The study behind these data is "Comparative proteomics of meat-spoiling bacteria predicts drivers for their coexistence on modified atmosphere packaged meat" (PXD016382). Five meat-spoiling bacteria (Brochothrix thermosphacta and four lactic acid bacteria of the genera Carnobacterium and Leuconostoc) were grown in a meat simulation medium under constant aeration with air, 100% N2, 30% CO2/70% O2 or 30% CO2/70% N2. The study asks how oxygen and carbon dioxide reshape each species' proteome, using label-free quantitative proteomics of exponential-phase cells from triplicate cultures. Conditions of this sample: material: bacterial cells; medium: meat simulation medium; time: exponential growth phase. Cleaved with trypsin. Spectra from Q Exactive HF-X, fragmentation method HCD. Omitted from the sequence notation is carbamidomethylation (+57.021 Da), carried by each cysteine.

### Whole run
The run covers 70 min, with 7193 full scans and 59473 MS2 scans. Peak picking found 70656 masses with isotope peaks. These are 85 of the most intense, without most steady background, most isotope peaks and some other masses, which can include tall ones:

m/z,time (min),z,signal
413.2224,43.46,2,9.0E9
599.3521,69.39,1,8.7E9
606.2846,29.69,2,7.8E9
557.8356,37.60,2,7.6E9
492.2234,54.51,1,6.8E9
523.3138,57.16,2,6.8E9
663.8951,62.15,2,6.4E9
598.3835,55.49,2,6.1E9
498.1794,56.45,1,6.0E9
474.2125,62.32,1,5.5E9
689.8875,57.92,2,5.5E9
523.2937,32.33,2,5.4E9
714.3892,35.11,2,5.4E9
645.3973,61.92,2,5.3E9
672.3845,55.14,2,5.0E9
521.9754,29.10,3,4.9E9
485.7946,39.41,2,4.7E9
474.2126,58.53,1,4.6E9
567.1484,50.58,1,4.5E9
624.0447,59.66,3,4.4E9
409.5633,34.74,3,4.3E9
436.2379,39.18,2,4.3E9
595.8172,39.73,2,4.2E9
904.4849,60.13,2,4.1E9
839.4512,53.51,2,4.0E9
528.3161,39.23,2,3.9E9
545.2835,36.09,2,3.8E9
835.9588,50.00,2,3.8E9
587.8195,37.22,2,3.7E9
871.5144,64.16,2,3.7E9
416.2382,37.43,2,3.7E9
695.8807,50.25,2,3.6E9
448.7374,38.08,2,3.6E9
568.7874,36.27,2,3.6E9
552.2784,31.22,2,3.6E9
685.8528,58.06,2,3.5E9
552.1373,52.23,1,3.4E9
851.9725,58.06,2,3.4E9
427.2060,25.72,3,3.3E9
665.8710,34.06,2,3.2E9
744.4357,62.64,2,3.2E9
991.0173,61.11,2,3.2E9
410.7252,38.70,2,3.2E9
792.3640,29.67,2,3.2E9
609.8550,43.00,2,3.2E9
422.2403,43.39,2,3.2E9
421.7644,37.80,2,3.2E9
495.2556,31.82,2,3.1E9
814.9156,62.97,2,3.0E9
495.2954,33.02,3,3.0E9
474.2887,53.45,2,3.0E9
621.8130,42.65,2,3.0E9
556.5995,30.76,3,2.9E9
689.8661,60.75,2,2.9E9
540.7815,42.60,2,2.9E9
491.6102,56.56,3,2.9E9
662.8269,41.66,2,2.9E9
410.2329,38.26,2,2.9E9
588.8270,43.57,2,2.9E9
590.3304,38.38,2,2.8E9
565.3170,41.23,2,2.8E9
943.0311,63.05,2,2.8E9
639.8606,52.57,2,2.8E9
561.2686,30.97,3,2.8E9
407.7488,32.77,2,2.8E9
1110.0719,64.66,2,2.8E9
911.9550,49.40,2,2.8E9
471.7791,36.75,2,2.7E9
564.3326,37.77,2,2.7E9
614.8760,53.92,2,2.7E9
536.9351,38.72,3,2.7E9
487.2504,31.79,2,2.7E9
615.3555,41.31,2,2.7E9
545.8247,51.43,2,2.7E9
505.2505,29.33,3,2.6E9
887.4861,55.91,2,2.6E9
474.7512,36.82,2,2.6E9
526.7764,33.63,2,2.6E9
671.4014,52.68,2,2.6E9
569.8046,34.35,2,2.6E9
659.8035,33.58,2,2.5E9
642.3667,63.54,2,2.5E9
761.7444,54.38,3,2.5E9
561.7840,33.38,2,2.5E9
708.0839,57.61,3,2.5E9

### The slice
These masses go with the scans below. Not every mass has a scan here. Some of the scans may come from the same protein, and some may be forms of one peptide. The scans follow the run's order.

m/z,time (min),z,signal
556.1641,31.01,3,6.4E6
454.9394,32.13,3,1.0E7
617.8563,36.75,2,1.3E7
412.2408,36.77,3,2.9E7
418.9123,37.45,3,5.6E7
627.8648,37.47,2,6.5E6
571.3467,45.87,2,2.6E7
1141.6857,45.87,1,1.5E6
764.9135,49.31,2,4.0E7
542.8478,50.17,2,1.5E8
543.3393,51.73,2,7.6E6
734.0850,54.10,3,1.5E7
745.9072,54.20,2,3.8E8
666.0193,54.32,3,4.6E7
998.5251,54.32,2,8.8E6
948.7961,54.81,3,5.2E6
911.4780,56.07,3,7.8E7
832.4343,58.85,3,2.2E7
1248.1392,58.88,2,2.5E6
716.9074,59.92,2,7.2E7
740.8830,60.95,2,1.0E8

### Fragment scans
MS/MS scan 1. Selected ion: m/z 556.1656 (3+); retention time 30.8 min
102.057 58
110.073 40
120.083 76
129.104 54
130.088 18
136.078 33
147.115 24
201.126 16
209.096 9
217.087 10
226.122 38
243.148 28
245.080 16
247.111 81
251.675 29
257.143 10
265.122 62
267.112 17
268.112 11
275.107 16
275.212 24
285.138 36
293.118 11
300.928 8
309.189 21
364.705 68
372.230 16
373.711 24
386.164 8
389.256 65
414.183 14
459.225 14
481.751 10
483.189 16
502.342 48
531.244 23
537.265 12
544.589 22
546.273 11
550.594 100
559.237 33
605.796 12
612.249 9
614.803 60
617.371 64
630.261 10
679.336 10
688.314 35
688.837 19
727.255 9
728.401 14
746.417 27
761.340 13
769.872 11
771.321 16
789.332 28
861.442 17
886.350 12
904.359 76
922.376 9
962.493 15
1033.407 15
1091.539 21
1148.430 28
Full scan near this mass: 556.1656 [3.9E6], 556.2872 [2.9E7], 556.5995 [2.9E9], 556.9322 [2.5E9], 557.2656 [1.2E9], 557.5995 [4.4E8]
Marked peaks: no ion series assigned
Peptide matches: not identified

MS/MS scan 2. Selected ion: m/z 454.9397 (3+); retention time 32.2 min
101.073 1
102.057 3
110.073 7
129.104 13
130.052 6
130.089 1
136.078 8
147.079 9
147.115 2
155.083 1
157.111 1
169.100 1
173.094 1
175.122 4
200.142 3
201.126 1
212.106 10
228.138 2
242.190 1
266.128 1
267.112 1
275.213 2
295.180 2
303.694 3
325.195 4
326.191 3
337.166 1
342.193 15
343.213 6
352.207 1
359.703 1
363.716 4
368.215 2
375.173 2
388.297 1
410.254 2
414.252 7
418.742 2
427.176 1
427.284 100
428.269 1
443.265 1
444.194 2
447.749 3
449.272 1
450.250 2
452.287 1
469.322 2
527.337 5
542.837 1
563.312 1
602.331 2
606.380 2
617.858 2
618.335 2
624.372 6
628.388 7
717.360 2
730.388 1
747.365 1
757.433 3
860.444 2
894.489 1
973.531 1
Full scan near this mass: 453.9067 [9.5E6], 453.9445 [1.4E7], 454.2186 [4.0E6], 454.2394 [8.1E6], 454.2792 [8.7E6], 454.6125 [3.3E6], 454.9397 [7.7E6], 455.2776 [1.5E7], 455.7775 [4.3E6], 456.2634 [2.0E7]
Marked peaks: {"102.057": "immonium E", "110.073": "immonium H", "157.111": "y1-H2O", "175.122": "y1", "295.180": "b5-NH3++", "303.694": "b5++", "326.191": "y3-NH3", "343.213": "y3", "359.703": "b6-NH3++", "368.215": "b6++", "414.252": "y4", "418.742": "b7++", "447.749": "y8++", "469.322": "b4", "527.337": "y5", "606.380": "b5", "617.858": "y11++", "628.388": "y6", "757.433": "y7", "894.489": "y8"}
Peptide matches:
* KNILHETIAPAR (confidence 0.98)

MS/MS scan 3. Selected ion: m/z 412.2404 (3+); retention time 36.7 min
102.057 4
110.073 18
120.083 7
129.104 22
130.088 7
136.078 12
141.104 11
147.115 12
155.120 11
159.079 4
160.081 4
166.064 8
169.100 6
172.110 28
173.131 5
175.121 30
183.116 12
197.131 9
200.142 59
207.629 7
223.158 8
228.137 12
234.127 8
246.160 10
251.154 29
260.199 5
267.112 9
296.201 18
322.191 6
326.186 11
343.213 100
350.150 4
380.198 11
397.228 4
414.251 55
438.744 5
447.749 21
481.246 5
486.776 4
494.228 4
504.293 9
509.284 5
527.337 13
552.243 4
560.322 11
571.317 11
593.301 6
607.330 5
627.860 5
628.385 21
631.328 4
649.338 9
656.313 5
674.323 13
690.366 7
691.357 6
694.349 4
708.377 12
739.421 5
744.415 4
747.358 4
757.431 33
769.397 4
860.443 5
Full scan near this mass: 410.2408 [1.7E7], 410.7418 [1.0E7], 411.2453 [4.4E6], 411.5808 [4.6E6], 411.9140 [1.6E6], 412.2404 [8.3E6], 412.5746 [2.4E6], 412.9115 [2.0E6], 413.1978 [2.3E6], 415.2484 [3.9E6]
Against scan 2, this peptide measures about 128.10 Da lighter. Recurring here: scan 2's y1, y3, y4, y5, y6, y7 and y8++.
Marked peaks: {"102.057": "immonium E", "110.073": "immonium H", "141.104": "int AP-CO", "169.100": "int AP", "172.110": "y3++", "175.121": "y1", "200.142": "a2", "207.629": "y4++", "223.158": "int LH-CO", "228.137": "b2", "246.160": "y2", "251.154": "int LH", "267.112": "int HE", "326.186": "y3-NH3", "343.213": "y3", "380.198": "int LHE", "397.228": "y4-NH3", "414.251": "y4", "438.744": "y8-H2O++", "447.749": "y8++", "481.246": "int LHET", "504.293": "y9++", "527.337": "y5", "607.330": "b5", "628.385": "y6", "690.366": "b6-H2O", "691.357": "b6-NH3", "708.377": "b6", "739.421": "y7-H2O", "757.431": "y7"}
Peptide matches:
* NILHETIAPAR (confidence 0.99)

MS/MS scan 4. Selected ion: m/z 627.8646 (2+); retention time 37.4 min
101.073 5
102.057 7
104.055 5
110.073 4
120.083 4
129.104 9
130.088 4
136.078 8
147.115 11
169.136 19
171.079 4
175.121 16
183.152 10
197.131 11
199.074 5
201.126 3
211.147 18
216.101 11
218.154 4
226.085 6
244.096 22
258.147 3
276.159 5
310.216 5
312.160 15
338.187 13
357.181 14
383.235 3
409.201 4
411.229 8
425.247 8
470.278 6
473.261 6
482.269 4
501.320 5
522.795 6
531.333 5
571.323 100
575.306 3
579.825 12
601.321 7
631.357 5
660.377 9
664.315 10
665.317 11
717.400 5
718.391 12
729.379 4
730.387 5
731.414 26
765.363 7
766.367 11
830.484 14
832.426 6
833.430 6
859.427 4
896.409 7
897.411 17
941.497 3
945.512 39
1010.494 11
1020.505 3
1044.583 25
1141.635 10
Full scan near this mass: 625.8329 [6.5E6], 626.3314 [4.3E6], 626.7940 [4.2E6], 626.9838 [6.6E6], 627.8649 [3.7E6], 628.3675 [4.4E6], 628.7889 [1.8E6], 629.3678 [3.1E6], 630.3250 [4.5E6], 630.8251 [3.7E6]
Marked peaks: {"102.057": "immonium E", "169.136": "int PV-CO", "175.121": "y1", "183.152": "a2", "197.131": "int PV", "211.147": "b2", "310.216": "b3", "312.160": "int PVD", "411.229": "int PVDV", "425.247": "b4", "473.261": "y8++", "482.269": "int PVDVA", "522.795": "y9++", "531.333": "y4", "571.323": "y10++", "660.377": "y5", "731.414": "y6", "830.484": "y7", "945.512": "y8", "1044.583": "y9", "1141.635": "y10"}
Peptide matches:
* IPVDVAEEVKR (confidence 0.99)
Probable co-eluting peptide: RLEAMQESTDSEVQVR (3+), giving b4 470.278, y4 501.320, b5 601.321, y6 717.400, b6 729.379, y7 832.426, y9 1020.505

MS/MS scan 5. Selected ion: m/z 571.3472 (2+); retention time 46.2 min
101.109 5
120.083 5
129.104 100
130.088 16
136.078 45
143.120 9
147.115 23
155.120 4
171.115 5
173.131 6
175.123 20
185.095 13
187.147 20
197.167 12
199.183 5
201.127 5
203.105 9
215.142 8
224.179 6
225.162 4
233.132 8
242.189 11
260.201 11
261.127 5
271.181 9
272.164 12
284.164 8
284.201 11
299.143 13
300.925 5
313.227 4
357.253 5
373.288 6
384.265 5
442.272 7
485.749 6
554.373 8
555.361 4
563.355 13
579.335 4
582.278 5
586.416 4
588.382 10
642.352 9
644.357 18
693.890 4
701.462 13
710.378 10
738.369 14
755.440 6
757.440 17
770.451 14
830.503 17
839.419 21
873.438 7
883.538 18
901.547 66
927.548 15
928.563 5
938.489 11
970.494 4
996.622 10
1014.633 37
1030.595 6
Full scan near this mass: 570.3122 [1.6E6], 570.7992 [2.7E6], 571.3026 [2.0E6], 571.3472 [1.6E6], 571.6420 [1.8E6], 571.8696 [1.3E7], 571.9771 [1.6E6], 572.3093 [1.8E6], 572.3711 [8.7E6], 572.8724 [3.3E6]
Marked peaks: {"175.123": "y1", "187.147": "a2", "215.142": "b2", "272.164": "b3", "555.361": "b6", "644.357": "y7", "757.440": "y8", "927.548": "y10"}
Peptide matches:
* TIGIIGGGQLGR (confidence 0.90)

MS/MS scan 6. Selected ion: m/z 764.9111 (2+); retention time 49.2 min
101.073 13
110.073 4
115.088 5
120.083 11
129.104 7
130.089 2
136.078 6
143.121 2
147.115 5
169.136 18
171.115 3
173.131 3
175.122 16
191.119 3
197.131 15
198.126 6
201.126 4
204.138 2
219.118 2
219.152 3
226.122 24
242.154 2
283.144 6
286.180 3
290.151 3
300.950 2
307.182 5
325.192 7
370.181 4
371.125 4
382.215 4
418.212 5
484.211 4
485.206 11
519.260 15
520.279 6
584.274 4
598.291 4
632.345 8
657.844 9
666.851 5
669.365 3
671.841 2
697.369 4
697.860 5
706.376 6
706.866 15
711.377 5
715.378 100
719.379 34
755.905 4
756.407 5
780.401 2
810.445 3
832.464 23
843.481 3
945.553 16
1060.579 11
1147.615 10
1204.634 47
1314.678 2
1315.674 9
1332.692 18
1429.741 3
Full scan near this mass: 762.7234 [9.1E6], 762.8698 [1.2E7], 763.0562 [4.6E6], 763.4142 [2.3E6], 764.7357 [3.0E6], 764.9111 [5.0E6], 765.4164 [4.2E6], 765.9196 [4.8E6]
Marked peaks: {"101.073": "immonium Q", "169.136": "a2", "173.131": "int LS-CO", "175.122": "y1", "197.131": "b2", "198.126": "int PQ-CO", "201.126": "int LS", "226.122": "int PQ", "283.144": "int PQG", "290.151": "y2", "307.182": "b3-H2O", "325.192": "b3", "382.215": "b4", "418.212": "y3", "485.206": "int PQGSD", "519.260": "y4", "584.274": "b6", "598.291": "int PQGSDL", "632.345": "y5", "657.844": "y12-H2O++", "666.851": "y12++", "669.365": "a7", "697.369": "b7", "706.376": "y13-H2O++", "706.866": "y13-NH3++", "715.378": "y13++", "719.379": "y6", "755.905": "prec-H2O++", "756.407": "prec-NH3++", "810.445": "b8", "832.464": "y7", "945.553": "y8", "1060.579": "y9", "1147.615": "y10", "1204.634": "y11", "1314.678": "y12-H2O", "1315.674": "y12-NH3", "1332.692": "y12", "1429.741": "y13"}
Peptide matches:
* VPQGSDLLSITQDR (confidence 0.99)

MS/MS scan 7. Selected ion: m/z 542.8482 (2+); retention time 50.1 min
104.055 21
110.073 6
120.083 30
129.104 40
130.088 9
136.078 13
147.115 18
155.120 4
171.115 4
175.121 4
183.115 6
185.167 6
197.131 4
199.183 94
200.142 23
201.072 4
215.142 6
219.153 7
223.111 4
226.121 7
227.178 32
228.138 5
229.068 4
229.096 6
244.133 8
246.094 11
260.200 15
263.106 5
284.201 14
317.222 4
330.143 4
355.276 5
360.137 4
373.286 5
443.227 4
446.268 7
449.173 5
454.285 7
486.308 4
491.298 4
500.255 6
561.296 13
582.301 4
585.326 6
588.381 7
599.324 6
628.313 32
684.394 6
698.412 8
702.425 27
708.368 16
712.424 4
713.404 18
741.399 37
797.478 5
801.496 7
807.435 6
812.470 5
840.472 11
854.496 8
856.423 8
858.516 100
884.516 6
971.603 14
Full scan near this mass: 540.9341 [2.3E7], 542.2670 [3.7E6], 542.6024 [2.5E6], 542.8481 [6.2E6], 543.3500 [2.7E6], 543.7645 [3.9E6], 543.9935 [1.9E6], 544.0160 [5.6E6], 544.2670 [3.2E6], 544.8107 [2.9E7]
Marked peaks: {"129.104": "y1-H2O", "130.088": "y1-NH3", "147.115": "y1", "171.115": "int LG", "199.183": "a2", "227.178": "b2", "260.200": "y2", "284.201": "b3", "330.143": "int NSQ", "355.276": "y3-H2O", "373.286": "y3", "486.308": "y9++", "588.381": "y5", "702.425": "y6", "801.496": "y7", "858.516": "y8", "971.603": "y9"}
Peptide matches:
* LLGVNSQLLK (confidence 0.99)
Probable co-eluting peptide: MNNMSYSVLMHGLK (3+), giving b2 246.094, y3 317.222, b3 360.137, y4 454.285, y5 585.326, y6 698.412, y7 797.478, y8 884.516

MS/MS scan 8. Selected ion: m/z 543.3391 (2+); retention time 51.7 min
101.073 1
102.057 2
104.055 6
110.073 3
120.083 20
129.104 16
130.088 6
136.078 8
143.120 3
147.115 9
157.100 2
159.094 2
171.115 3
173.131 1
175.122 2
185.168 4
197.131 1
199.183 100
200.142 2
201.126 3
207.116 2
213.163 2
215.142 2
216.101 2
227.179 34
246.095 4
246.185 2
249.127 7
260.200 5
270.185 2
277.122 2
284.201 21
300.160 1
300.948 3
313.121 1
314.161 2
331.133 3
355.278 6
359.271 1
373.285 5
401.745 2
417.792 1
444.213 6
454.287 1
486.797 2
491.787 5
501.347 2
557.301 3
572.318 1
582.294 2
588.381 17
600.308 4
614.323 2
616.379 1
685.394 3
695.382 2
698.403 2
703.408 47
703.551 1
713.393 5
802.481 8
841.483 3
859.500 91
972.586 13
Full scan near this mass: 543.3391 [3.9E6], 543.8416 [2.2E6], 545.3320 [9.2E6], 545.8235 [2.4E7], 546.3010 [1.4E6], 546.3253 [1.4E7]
Against scan 7, the neutral mass is about 0.98 Da heavier. Recurring here: that scan's b2, b3, y1, y2, y3 and y5. Moved by the same mass, divided by the ion's charge: scan 7's y6 to 703.408, y7 to 802.481, y8 to 859.500, y9 to 972.586, y9++ to 486.797.
Marked peaks: {"101.073": "immonium Q", "129.104": "y1-H2O", "130.088": "y1-NH3", "143.120": "int LG-CO", "147.115": "y1", "157.100": "int GV", "171.115": "int LG", "199.183": "a2", "216.101": "int SQ", "227.179": "b2", "260.200": "y2", "270.185": "int LGV", "284.201": "b3", "355.278": "y3-H2O", "373.285": "y3", "401.745": "y7++", "444.213": "int N[Deamidated]SQL", "486.797": "y9++", "501.347": "y4", "588.381": "y5", "685.394": "y6-H2O", "695.382": "b7-H2O", "703.408": "y6", "713.393": "b7", "802.481": "y7", "841.483": "y8-H2O", "859.500": "y8", "972.586": "y9"}
Peptide matches:
* LLGVN[Deamidated]SQLLK (confidence 0.99)

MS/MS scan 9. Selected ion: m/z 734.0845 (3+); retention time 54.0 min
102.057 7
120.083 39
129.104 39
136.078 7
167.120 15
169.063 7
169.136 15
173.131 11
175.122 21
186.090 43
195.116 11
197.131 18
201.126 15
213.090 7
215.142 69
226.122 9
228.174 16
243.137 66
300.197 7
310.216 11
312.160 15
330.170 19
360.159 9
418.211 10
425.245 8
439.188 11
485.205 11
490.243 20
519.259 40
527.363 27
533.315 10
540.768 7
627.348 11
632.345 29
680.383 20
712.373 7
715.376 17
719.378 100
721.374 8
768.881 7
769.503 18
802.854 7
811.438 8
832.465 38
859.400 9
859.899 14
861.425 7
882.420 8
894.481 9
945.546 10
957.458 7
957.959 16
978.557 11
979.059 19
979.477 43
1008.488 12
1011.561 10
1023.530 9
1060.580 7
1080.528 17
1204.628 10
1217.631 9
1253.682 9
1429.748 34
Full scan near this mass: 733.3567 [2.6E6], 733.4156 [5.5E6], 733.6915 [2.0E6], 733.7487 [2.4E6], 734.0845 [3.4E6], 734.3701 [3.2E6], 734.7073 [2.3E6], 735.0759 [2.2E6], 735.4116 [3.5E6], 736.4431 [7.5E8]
Marked peaks: {"102.057": "immonium E", "169.136": "int VP-CO", "173.131": "int SI-CO", "175.122": "y1", "186.090": "int QG", "197.131": "int VP", "201.126": "int SI", "215.142": "a2", "226.122": "int PQ", "228.174": "int VK", "243.137": "b2", "300.197": "int SIV", "312.160": "b3-H2O", "330.170": "b3", "418.211": "y3", "425.245": "b4-H2O", "485.205": "int PQGSD", "519.259": "y4", "627.348": "b12++", "632.345": "y5", "715.376": "y13++", "719.378": "y6", "832.465": "y7", "945.546": "y8", "978.557": "y18++", "979.059": "y18++ 13C", "1060.580": "y9", "1204.628": "y11", "1253.682": "b12", "1429.748": "y13"}
Peptide matches:
* IESIVKVPQGSDLLSITQDR at M+2 (confidence 0.99)

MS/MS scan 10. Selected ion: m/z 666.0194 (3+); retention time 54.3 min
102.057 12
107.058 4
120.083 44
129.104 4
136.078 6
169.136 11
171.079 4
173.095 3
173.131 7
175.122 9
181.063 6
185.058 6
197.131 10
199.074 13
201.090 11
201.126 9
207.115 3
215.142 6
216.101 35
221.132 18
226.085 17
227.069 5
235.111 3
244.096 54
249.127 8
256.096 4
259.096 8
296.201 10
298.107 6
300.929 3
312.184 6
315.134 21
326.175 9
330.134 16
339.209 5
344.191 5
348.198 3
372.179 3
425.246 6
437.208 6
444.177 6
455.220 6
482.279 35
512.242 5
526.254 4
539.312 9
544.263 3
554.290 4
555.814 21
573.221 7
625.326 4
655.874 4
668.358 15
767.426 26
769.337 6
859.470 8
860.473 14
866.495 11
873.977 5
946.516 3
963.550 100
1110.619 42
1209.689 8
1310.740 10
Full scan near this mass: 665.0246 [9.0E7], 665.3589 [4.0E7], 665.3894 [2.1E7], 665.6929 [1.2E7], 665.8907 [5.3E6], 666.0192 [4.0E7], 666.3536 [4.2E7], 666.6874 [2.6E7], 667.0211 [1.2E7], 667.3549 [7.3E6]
Marked peaks: {"102.057": "immonium E", "120.083": "immonium F", "169.136": "int PV-CO", "173.095": "int EA-CO", "173.131": "int TV-CO", "175.122": "y1", "197.131": "int PV", "201.090": "int EA", "201.126": "int TV", "215.142": "int IT", "216.101": "a2", "226.085": "b2-H2O", "227.069": "b2-NH3", "244.096": "b2", "259.096": "int EE", "296.201": "int PVV", "298.107": "b3-NH3", "312.184": "y2", "315.134": "b3", "330.134": "int EAE", "348.198": "int TVF", "372.179": "int EEI", "425.246": "int PVVE", "444.177": "b4", "482.279": "y8++", "539.312": "y4", "555.814": "y9++", "573.221": "b5", "655.874": "y11++", "668.358": "y5", "767.426": "y6", "866.495": "y7", "946.516": "y8-NH3", "963.550": "y8", "1110.619": "y9", "1209.689": "y10", "1310.740": "y11"}
Peptide matches:
* NEAEEITVFPVVENLHR (confidence 0.99)

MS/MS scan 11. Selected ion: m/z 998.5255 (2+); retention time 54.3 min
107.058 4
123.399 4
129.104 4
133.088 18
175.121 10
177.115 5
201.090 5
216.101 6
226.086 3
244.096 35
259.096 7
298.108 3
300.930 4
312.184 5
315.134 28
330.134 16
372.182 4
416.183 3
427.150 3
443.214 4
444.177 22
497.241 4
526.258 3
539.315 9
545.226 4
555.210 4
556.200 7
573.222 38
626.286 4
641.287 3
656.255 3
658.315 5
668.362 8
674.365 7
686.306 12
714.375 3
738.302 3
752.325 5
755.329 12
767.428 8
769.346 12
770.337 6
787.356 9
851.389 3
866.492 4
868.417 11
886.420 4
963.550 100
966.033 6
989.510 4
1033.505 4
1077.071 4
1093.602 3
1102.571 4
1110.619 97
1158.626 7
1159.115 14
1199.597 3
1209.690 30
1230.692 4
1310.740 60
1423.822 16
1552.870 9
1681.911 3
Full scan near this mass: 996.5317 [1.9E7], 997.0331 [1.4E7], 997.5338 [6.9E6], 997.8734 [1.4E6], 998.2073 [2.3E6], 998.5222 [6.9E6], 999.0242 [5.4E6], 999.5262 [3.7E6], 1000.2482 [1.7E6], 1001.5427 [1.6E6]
Same neutral mass as scan 10, in a different charge state and at about the same time. Shared peaks include scan 10's y4, y5, y6, y7, y8, y9, y10 and y11.
Marked peaks: {"175.121": "y1", "201.090": "int EA", "216.101": "a2", "226.086": "b2-H2O", "244.096": "b2", "259.096": "int EE", "298.108": "b3-NH3", "312.184": "y2", "315.134": "b3", "330.134": "int EAE", "372.182": "int EEI", "416.183": "a4", "427.150": "b4-NH3", "444.177": "b4", "539.315": "y4", "545.226": "a5", "555.210": "b5-H2O", "556.200": "b5-NH3", "573.222": "b5", "658.315": "a6", "668.362": "y5", "686.306": "b6", "767.428": "y6", "769.346": "b7-H2O", "770.337": "b7-NH3", "787.356": "b7", "866.492": "y7", "868.417": "b8-H2O", "886.420": "b8", "963.550": "y8", "989.510": "prec-H2O++", "1033.505": "b9", "1093.602": "y9-NH3", "1110.619": "y9", "1209.690": "y10", "1310.740": "y11", "1423.822": "y12", "1552.870": "y13", "1681.911": "y14"}
Peptide matches:
* NEAEEITVFPVVENLHR (confidence 0.99)

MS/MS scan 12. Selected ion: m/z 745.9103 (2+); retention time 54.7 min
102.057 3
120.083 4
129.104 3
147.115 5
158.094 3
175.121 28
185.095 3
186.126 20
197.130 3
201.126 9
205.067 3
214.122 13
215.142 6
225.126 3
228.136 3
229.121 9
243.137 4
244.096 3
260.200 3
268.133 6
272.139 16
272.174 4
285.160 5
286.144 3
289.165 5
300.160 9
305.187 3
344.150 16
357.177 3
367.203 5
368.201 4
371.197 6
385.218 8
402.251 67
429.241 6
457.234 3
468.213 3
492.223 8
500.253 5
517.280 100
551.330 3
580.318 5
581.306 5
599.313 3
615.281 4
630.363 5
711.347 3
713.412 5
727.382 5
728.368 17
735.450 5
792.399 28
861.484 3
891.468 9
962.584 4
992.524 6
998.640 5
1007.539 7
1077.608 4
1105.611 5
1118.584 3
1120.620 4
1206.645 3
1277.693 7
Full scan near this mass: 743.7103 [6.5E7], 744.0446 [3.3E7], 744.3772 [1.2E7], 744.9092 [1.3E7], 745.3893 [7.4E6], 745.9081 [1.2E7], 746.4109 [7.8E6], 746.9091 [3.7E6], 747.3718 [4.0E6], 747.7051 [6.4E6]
Marked peaks: {"102.057": "immonium E", "120.083": "immonium F", "129.104": "y1-H2O", "147.115": "y1", "186.126": "a2", "214.122": "b2", "268.133": "b3-NH3", "285.160": "b3", "305.187": "y3", "551.330": "y5", "735.450": "y7", "962.584": "y10", "1077.608": "y11", "1206.645": "y12", "1277.693": "y13"}
Peptide matches:
* NVAEDGGIALFVGTK (confidence 0.90)
Probable co-eluting peptide: ELENLVPDYLER (2+), giving y1 175.121, b2 243.137, y4 580.318, b5 599.313, y6 792.399, y7 891.468

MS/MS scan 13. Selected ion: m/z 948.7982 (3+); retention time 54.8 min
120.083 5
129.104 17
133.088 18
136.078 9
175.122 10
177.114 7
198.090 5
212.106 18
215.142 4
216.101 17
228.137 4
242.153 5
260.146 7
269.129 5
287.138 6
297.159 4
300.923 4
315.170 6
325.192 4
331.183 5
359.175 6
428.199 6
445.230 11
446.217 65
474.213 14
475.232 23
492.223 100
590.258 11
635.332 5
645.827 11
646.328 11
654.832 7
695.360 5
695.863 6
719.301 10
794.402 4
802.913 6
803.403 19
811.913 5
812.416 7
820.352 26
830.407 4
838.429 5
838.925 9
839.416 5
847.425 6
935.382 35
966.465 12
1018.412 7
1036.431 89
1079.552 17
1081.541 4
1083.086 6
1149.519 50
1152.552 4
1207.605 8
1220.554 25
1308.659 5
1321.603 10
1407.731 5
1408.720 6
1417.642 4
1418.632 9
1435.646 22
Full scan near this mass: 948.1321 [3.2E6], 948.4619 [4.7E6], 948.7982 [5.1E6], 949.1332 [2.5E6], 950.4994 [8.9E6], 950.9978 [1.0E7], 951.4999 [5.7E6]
Marked peaks: {"120.083": "immonium F", "136.078": "immonium Y", "175.122": "y1", "198.090": "int NT-H2O", "212.106": "int NP", "215.142": "int IT", "216.101": "int NT", "242.153": "int IQ", "260.146": "b2", "287.138": "y2-NH3", "297.159": "int TVN-H2O", "315.170": "int TVN", "331.183": "b3", "359.175": "int PNF", "428.199": "b4-NH3", "445.230": "b4", "475.232": "y4", "590.258": "y5", "645.827": "b11-H2O++", "646.328": "b11-NH3++", "654.832": "b11++", "695.360": "b12-H2O++", "695.863": "b12-H2O++ 13C", "719.301": "y6", "802.913": "b14-H2O++", "803.403": "b14-NH3++", "811.913": "b14++", "812.416": "b14++ 13C", "820.352": "y7", "838.429": "b15-H2O++", "838.925": "b15-NH3++", "847.425": "b15++", "935.382": "y8", "966.465": "b8", "1018.412": "y9-H2O", "1036.431": "y9", "1079.552": "b9", "1149.519": "y10", "1207.605": "b10", "1220.554": "y11", "1308.659": "b11", "1321.603": "y12", "1407.731": "b12", "1417.642": "y13-H2O", "1418.632": "y13-NH3", "1435.646": "y13"}
Peptide matches:
* MKANPNFYIQTVNTAITDTEDNGER at M+2 (confidence 0.99)

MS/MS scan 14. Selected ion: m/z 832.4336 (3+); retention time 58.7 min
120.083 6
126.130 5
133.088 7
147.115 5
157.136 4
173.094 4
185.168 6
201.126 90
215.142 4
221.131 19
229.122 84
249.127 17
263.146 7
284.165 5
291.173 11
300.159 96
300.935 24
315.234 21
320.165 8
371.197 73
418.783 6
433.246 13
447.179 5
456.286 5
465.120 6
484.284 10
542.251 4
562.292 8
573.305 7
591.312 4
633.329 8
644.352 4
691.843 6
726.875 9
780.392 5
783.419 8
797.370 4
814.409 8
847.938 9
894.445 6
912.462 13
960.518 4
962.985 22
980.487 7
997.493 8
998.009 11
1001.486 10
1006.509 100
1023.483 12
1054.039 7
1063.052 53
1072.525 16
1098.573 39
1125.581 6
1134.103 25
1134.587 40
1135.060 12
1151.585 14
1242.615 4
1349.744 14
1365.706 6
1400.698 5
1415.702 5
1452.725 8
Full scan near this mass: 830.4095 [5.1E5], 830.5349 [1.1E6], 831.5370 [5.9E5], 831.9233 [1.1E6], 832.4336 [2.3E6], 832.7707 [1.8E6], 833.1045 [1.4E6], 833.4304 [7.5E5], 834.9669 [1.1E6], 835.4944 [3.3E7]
Marked peaks: {"120.083": "immonium F", "147.115": "y1", "201.126": "a2", "215.142": "int TI", "229.122": "b2", "300.159": "b3", "371.197": "b4", "433.246": "y4", "447.179": "int STEE", "456.286": "a5", "484.284": "b5", "562.292": "y5", "633.329": "y6", "726.875": "y13++", "780.392": "y7", "783.419": "y14++", "847.938": "y15++", "894.445": "y8", "912.462": "y16++", "962.985": "y17++", "997.493": "y18-H2O++", "998.009": "y18-NH3++", "1006.509": "y18++", "1023.483": "y9", "1054.039": "y19-H2O++", "1063.052": "y19++", "1098.573": "y20++", "1125.581": "y21-NH3++", "1134.103": "y21++", "1151.585": "y10", "1365.706": "y12"}
Peptide matches:
* DLAAISTEELSTIKENFAEGTQK (confidence 0.99)

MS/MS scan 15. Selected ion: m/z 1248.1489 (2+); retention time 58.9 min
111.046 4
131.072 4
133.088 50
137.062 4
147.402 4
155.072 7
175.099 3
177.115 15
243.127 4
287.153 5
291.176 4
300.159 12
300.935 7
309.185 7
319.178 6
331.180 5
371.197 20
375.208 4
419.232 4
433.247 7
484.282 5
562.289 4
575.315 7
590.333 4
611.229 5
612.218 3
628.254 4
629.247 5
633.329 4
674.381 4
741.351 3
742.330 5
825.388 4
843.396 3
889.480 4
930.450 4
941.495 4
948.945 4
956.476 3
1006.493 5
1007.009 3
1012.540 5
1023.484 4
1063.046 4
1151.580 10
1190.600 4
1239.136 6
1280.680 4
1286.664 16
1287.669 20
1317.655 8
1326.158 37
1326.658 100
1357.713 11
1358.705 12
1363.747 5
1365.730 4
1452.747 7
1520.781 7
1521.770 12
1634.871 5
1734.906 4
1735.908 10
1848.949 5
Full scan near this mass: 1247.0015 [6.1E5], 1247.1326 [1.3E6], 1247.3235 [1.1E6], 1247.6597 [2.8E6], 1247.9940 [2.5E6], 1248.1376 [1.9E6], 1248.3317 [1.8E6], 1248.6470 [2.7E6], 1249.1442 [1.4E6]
The same neutral mass as scan 14, at another charge and at about the same time. Shared peaks include scan 14's b4, b5, y4, y5, y6, y9, y10 and y19++.
Marked peaks: {"300.159": "b3", "371.197": "b4", "433.247": "y4", "484.282": "b5", "562.289": "y5", "633.329": "y6", "930.450": "b9", "1023.484": "y9", "1063.046": "y19++", "1151.580": "y10", "1239.136": "prec-H2O++", "1452.747": "y13"}
Peptide matches:
* DLAAISTEELSTIKENFAEGTQK (confidence 0.99)

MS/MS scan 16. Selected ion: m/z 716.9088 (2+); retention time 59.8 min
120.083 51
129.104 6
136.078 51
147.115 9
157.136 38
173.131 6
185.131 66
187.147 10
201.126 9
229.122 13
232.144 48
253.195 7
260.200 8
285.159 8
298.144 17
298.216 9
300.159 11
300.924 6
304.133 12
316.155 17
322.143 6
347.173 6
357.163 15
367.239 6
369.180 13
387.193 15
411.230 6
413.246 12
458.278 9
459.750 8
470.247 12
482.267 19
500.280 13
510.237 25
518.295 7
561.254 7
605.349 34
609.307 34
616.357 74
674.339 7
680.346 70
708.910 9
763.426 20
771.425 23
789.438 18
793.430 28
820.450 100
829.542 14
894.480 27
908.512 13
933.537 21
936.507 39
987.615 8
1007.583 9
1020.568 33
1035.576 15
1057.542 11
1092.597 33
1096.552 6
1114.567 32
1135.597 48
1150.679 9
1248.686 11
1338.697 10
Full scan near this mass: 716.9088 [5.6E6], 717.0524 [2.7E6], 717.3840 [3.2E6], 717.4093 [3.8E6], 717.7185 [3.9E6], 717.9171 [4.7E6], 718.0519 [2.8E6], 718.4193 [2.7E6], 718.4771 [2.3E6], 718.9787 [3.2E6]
Marked peaks: {"120.083": "immonium F", "129.104": "y1-H2O", "147.115": "y1", "157.136": "a2", "185.131": "b2", "260.200": "y2", "298.144": "int IDS-H2O", "298.216": "b3", "300.159": "int AID", "316.155": "int IDS", "357.163": "int PCV", "387.193": "int AIDS", "413.246": "b4", "470.247": "int PCVL", "482.267": "b5-H2O", "500.280": "b5", "616.357": "y5", "763.426": "y6", "820.450": "y7", "933.537": "y8", "1020.568": "y9", "1135.597": "y10", "1248.686": "y11"}
Peptide matches:
* LAIDSIGFPCVLK (confidence 0.99)
Probable co-eluting peptide: RSTIFPSFVGYTIAVYDGR (3+), giving y2 232.144, y3 347.173, b4 458.278, y4 510.237, b5 605.349, y5 609.307, y6 680.346, b7 789.438, y7 793.430, y8 894.480, b8 936.507, b9 1035.576, y9 1057.542, b10 1092.597, y10 1114.567

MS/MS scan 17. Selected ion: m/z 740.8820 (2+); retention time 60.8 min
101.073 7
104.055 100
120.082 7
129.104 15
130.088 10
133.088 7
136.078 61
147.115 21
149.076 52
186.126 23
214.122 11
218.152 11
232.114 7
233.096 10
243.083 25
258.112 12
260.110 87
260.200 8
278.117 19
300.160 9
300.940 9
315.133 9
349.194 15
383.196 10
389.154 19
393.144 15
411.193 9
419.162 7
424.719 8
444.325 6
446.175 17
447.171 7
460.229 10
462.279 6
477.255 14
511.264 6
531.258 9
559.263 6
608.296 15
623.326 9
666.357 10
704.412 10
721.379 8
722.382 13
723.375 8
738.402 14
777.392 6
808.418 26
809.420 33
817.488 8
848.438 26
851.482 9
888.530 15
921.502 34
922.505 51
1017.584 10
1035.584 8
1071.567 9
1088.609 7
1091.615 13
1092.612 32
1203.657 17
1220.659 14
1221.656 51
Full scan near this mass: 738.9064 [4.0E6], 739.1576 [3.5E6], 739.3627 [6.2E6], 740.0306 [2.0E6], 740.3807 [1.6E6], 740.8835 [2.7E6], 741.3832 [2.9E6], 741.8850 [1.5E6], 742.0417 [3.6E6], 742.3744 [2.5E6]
Marked peaks: {"104.055": "immonium M", "129.104": "y1-H2O", "130.088": "y1-NH3", "136.078": "immonium Y", "147.115": "y1", "260.110": "b2-H2O", "260.200": "y2", "278.117": "b2", "393.144": "b3", "444.325": "y4", "446.175": "b4-H2O", "704.412": "y6", "817.488": "y7", "888.530": "y8", "1017.584": "y9", "1071.567": "y10-NH3", "1088.609": "y10", "1203.657": "y11"}
Peptide matches:
* YNDAEALMELALK (confidence 0.99)
Probable co-eluting peptide: MQEGILSLMQMAK (2+), giving y2 218.152, y3 349.194, b3 389.154, y4 477.255, b5 559.263, y5 608.296, y6 721.379, y7 808.418, y8 921.502, y11 1220.659

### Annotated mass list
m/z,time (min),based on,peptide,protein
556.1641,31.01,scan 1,no label,-
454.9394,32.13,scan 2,KNILHETIAPAR,purK
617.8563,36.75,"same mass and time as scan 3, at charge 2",NILHETIAPAR,purK
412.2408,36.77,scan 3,NILHETIAPAR,purK
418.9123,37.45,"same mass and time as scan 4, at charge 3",IPVDVAEEVKR,purK
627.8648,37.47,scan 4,IPVDVAEEVKR,purK
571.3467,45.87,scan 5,TIGIIGGGQLGR,purK
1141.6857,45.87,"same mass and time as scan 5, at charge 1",TIGIIGGGQLGR,purK
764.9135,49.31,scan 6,VPQGSDLLSITQDR,purK
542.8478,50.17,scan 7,LLGVNSQLLK,Chemotaxis protein (A0AAW8R5T8)
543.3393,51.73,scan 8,LLGVN[Deamidated]SQLLK,Chemotaxis protein (A0AAW8R5T8)
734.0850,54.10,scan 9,IESIVKVPQGSDLLSITQDR at M+2,purK
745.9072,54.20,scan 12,NVAEDGGIALFVGTK,rpsB
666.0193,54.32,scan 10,NEAEEITVFPVVENLHR,purK
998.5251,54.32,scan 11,NEAEEITVFPVVENLHR,purK
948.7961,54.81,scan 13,MKANPNFYIQTVNTAITDTEDNGER at M+2,Chemotaxis protein (A0AAW8R5T8)
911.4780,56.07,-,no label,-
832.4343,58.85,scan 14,DLAAISTEELSTIKENFAEGTQK,Chemotaxis protein (A0AAW8R5T8)
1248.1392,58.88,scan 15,DLAAISTEELSTIKENFAEGTQK,Chemotaxis protein (A0AAW8R5T8)
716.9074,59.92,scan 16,LAIDSIGFPCVLK,purK
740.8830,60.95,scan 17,YNDAEALMELALK,purK

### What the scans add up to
- Scans 2, 3, 4, 5, 6, 9, 10, 11, 16 and 17: 9 peptides of N5-carboxyaminoimidazole ribonucleotide synthase (purK, A0A7Z8G6Q4). These scans cover residues 10-21, 57-69, 88-107, 135-147 and 198-237 of its 373 residues.
- Scans 7, 8, 13, 14 and 15: 3 peptides of Chemotaxis protein (MX635_01185, A0AAW8R5T8). These scans cover residues 1-25, 41-63 and 80-89 of its 143 residues.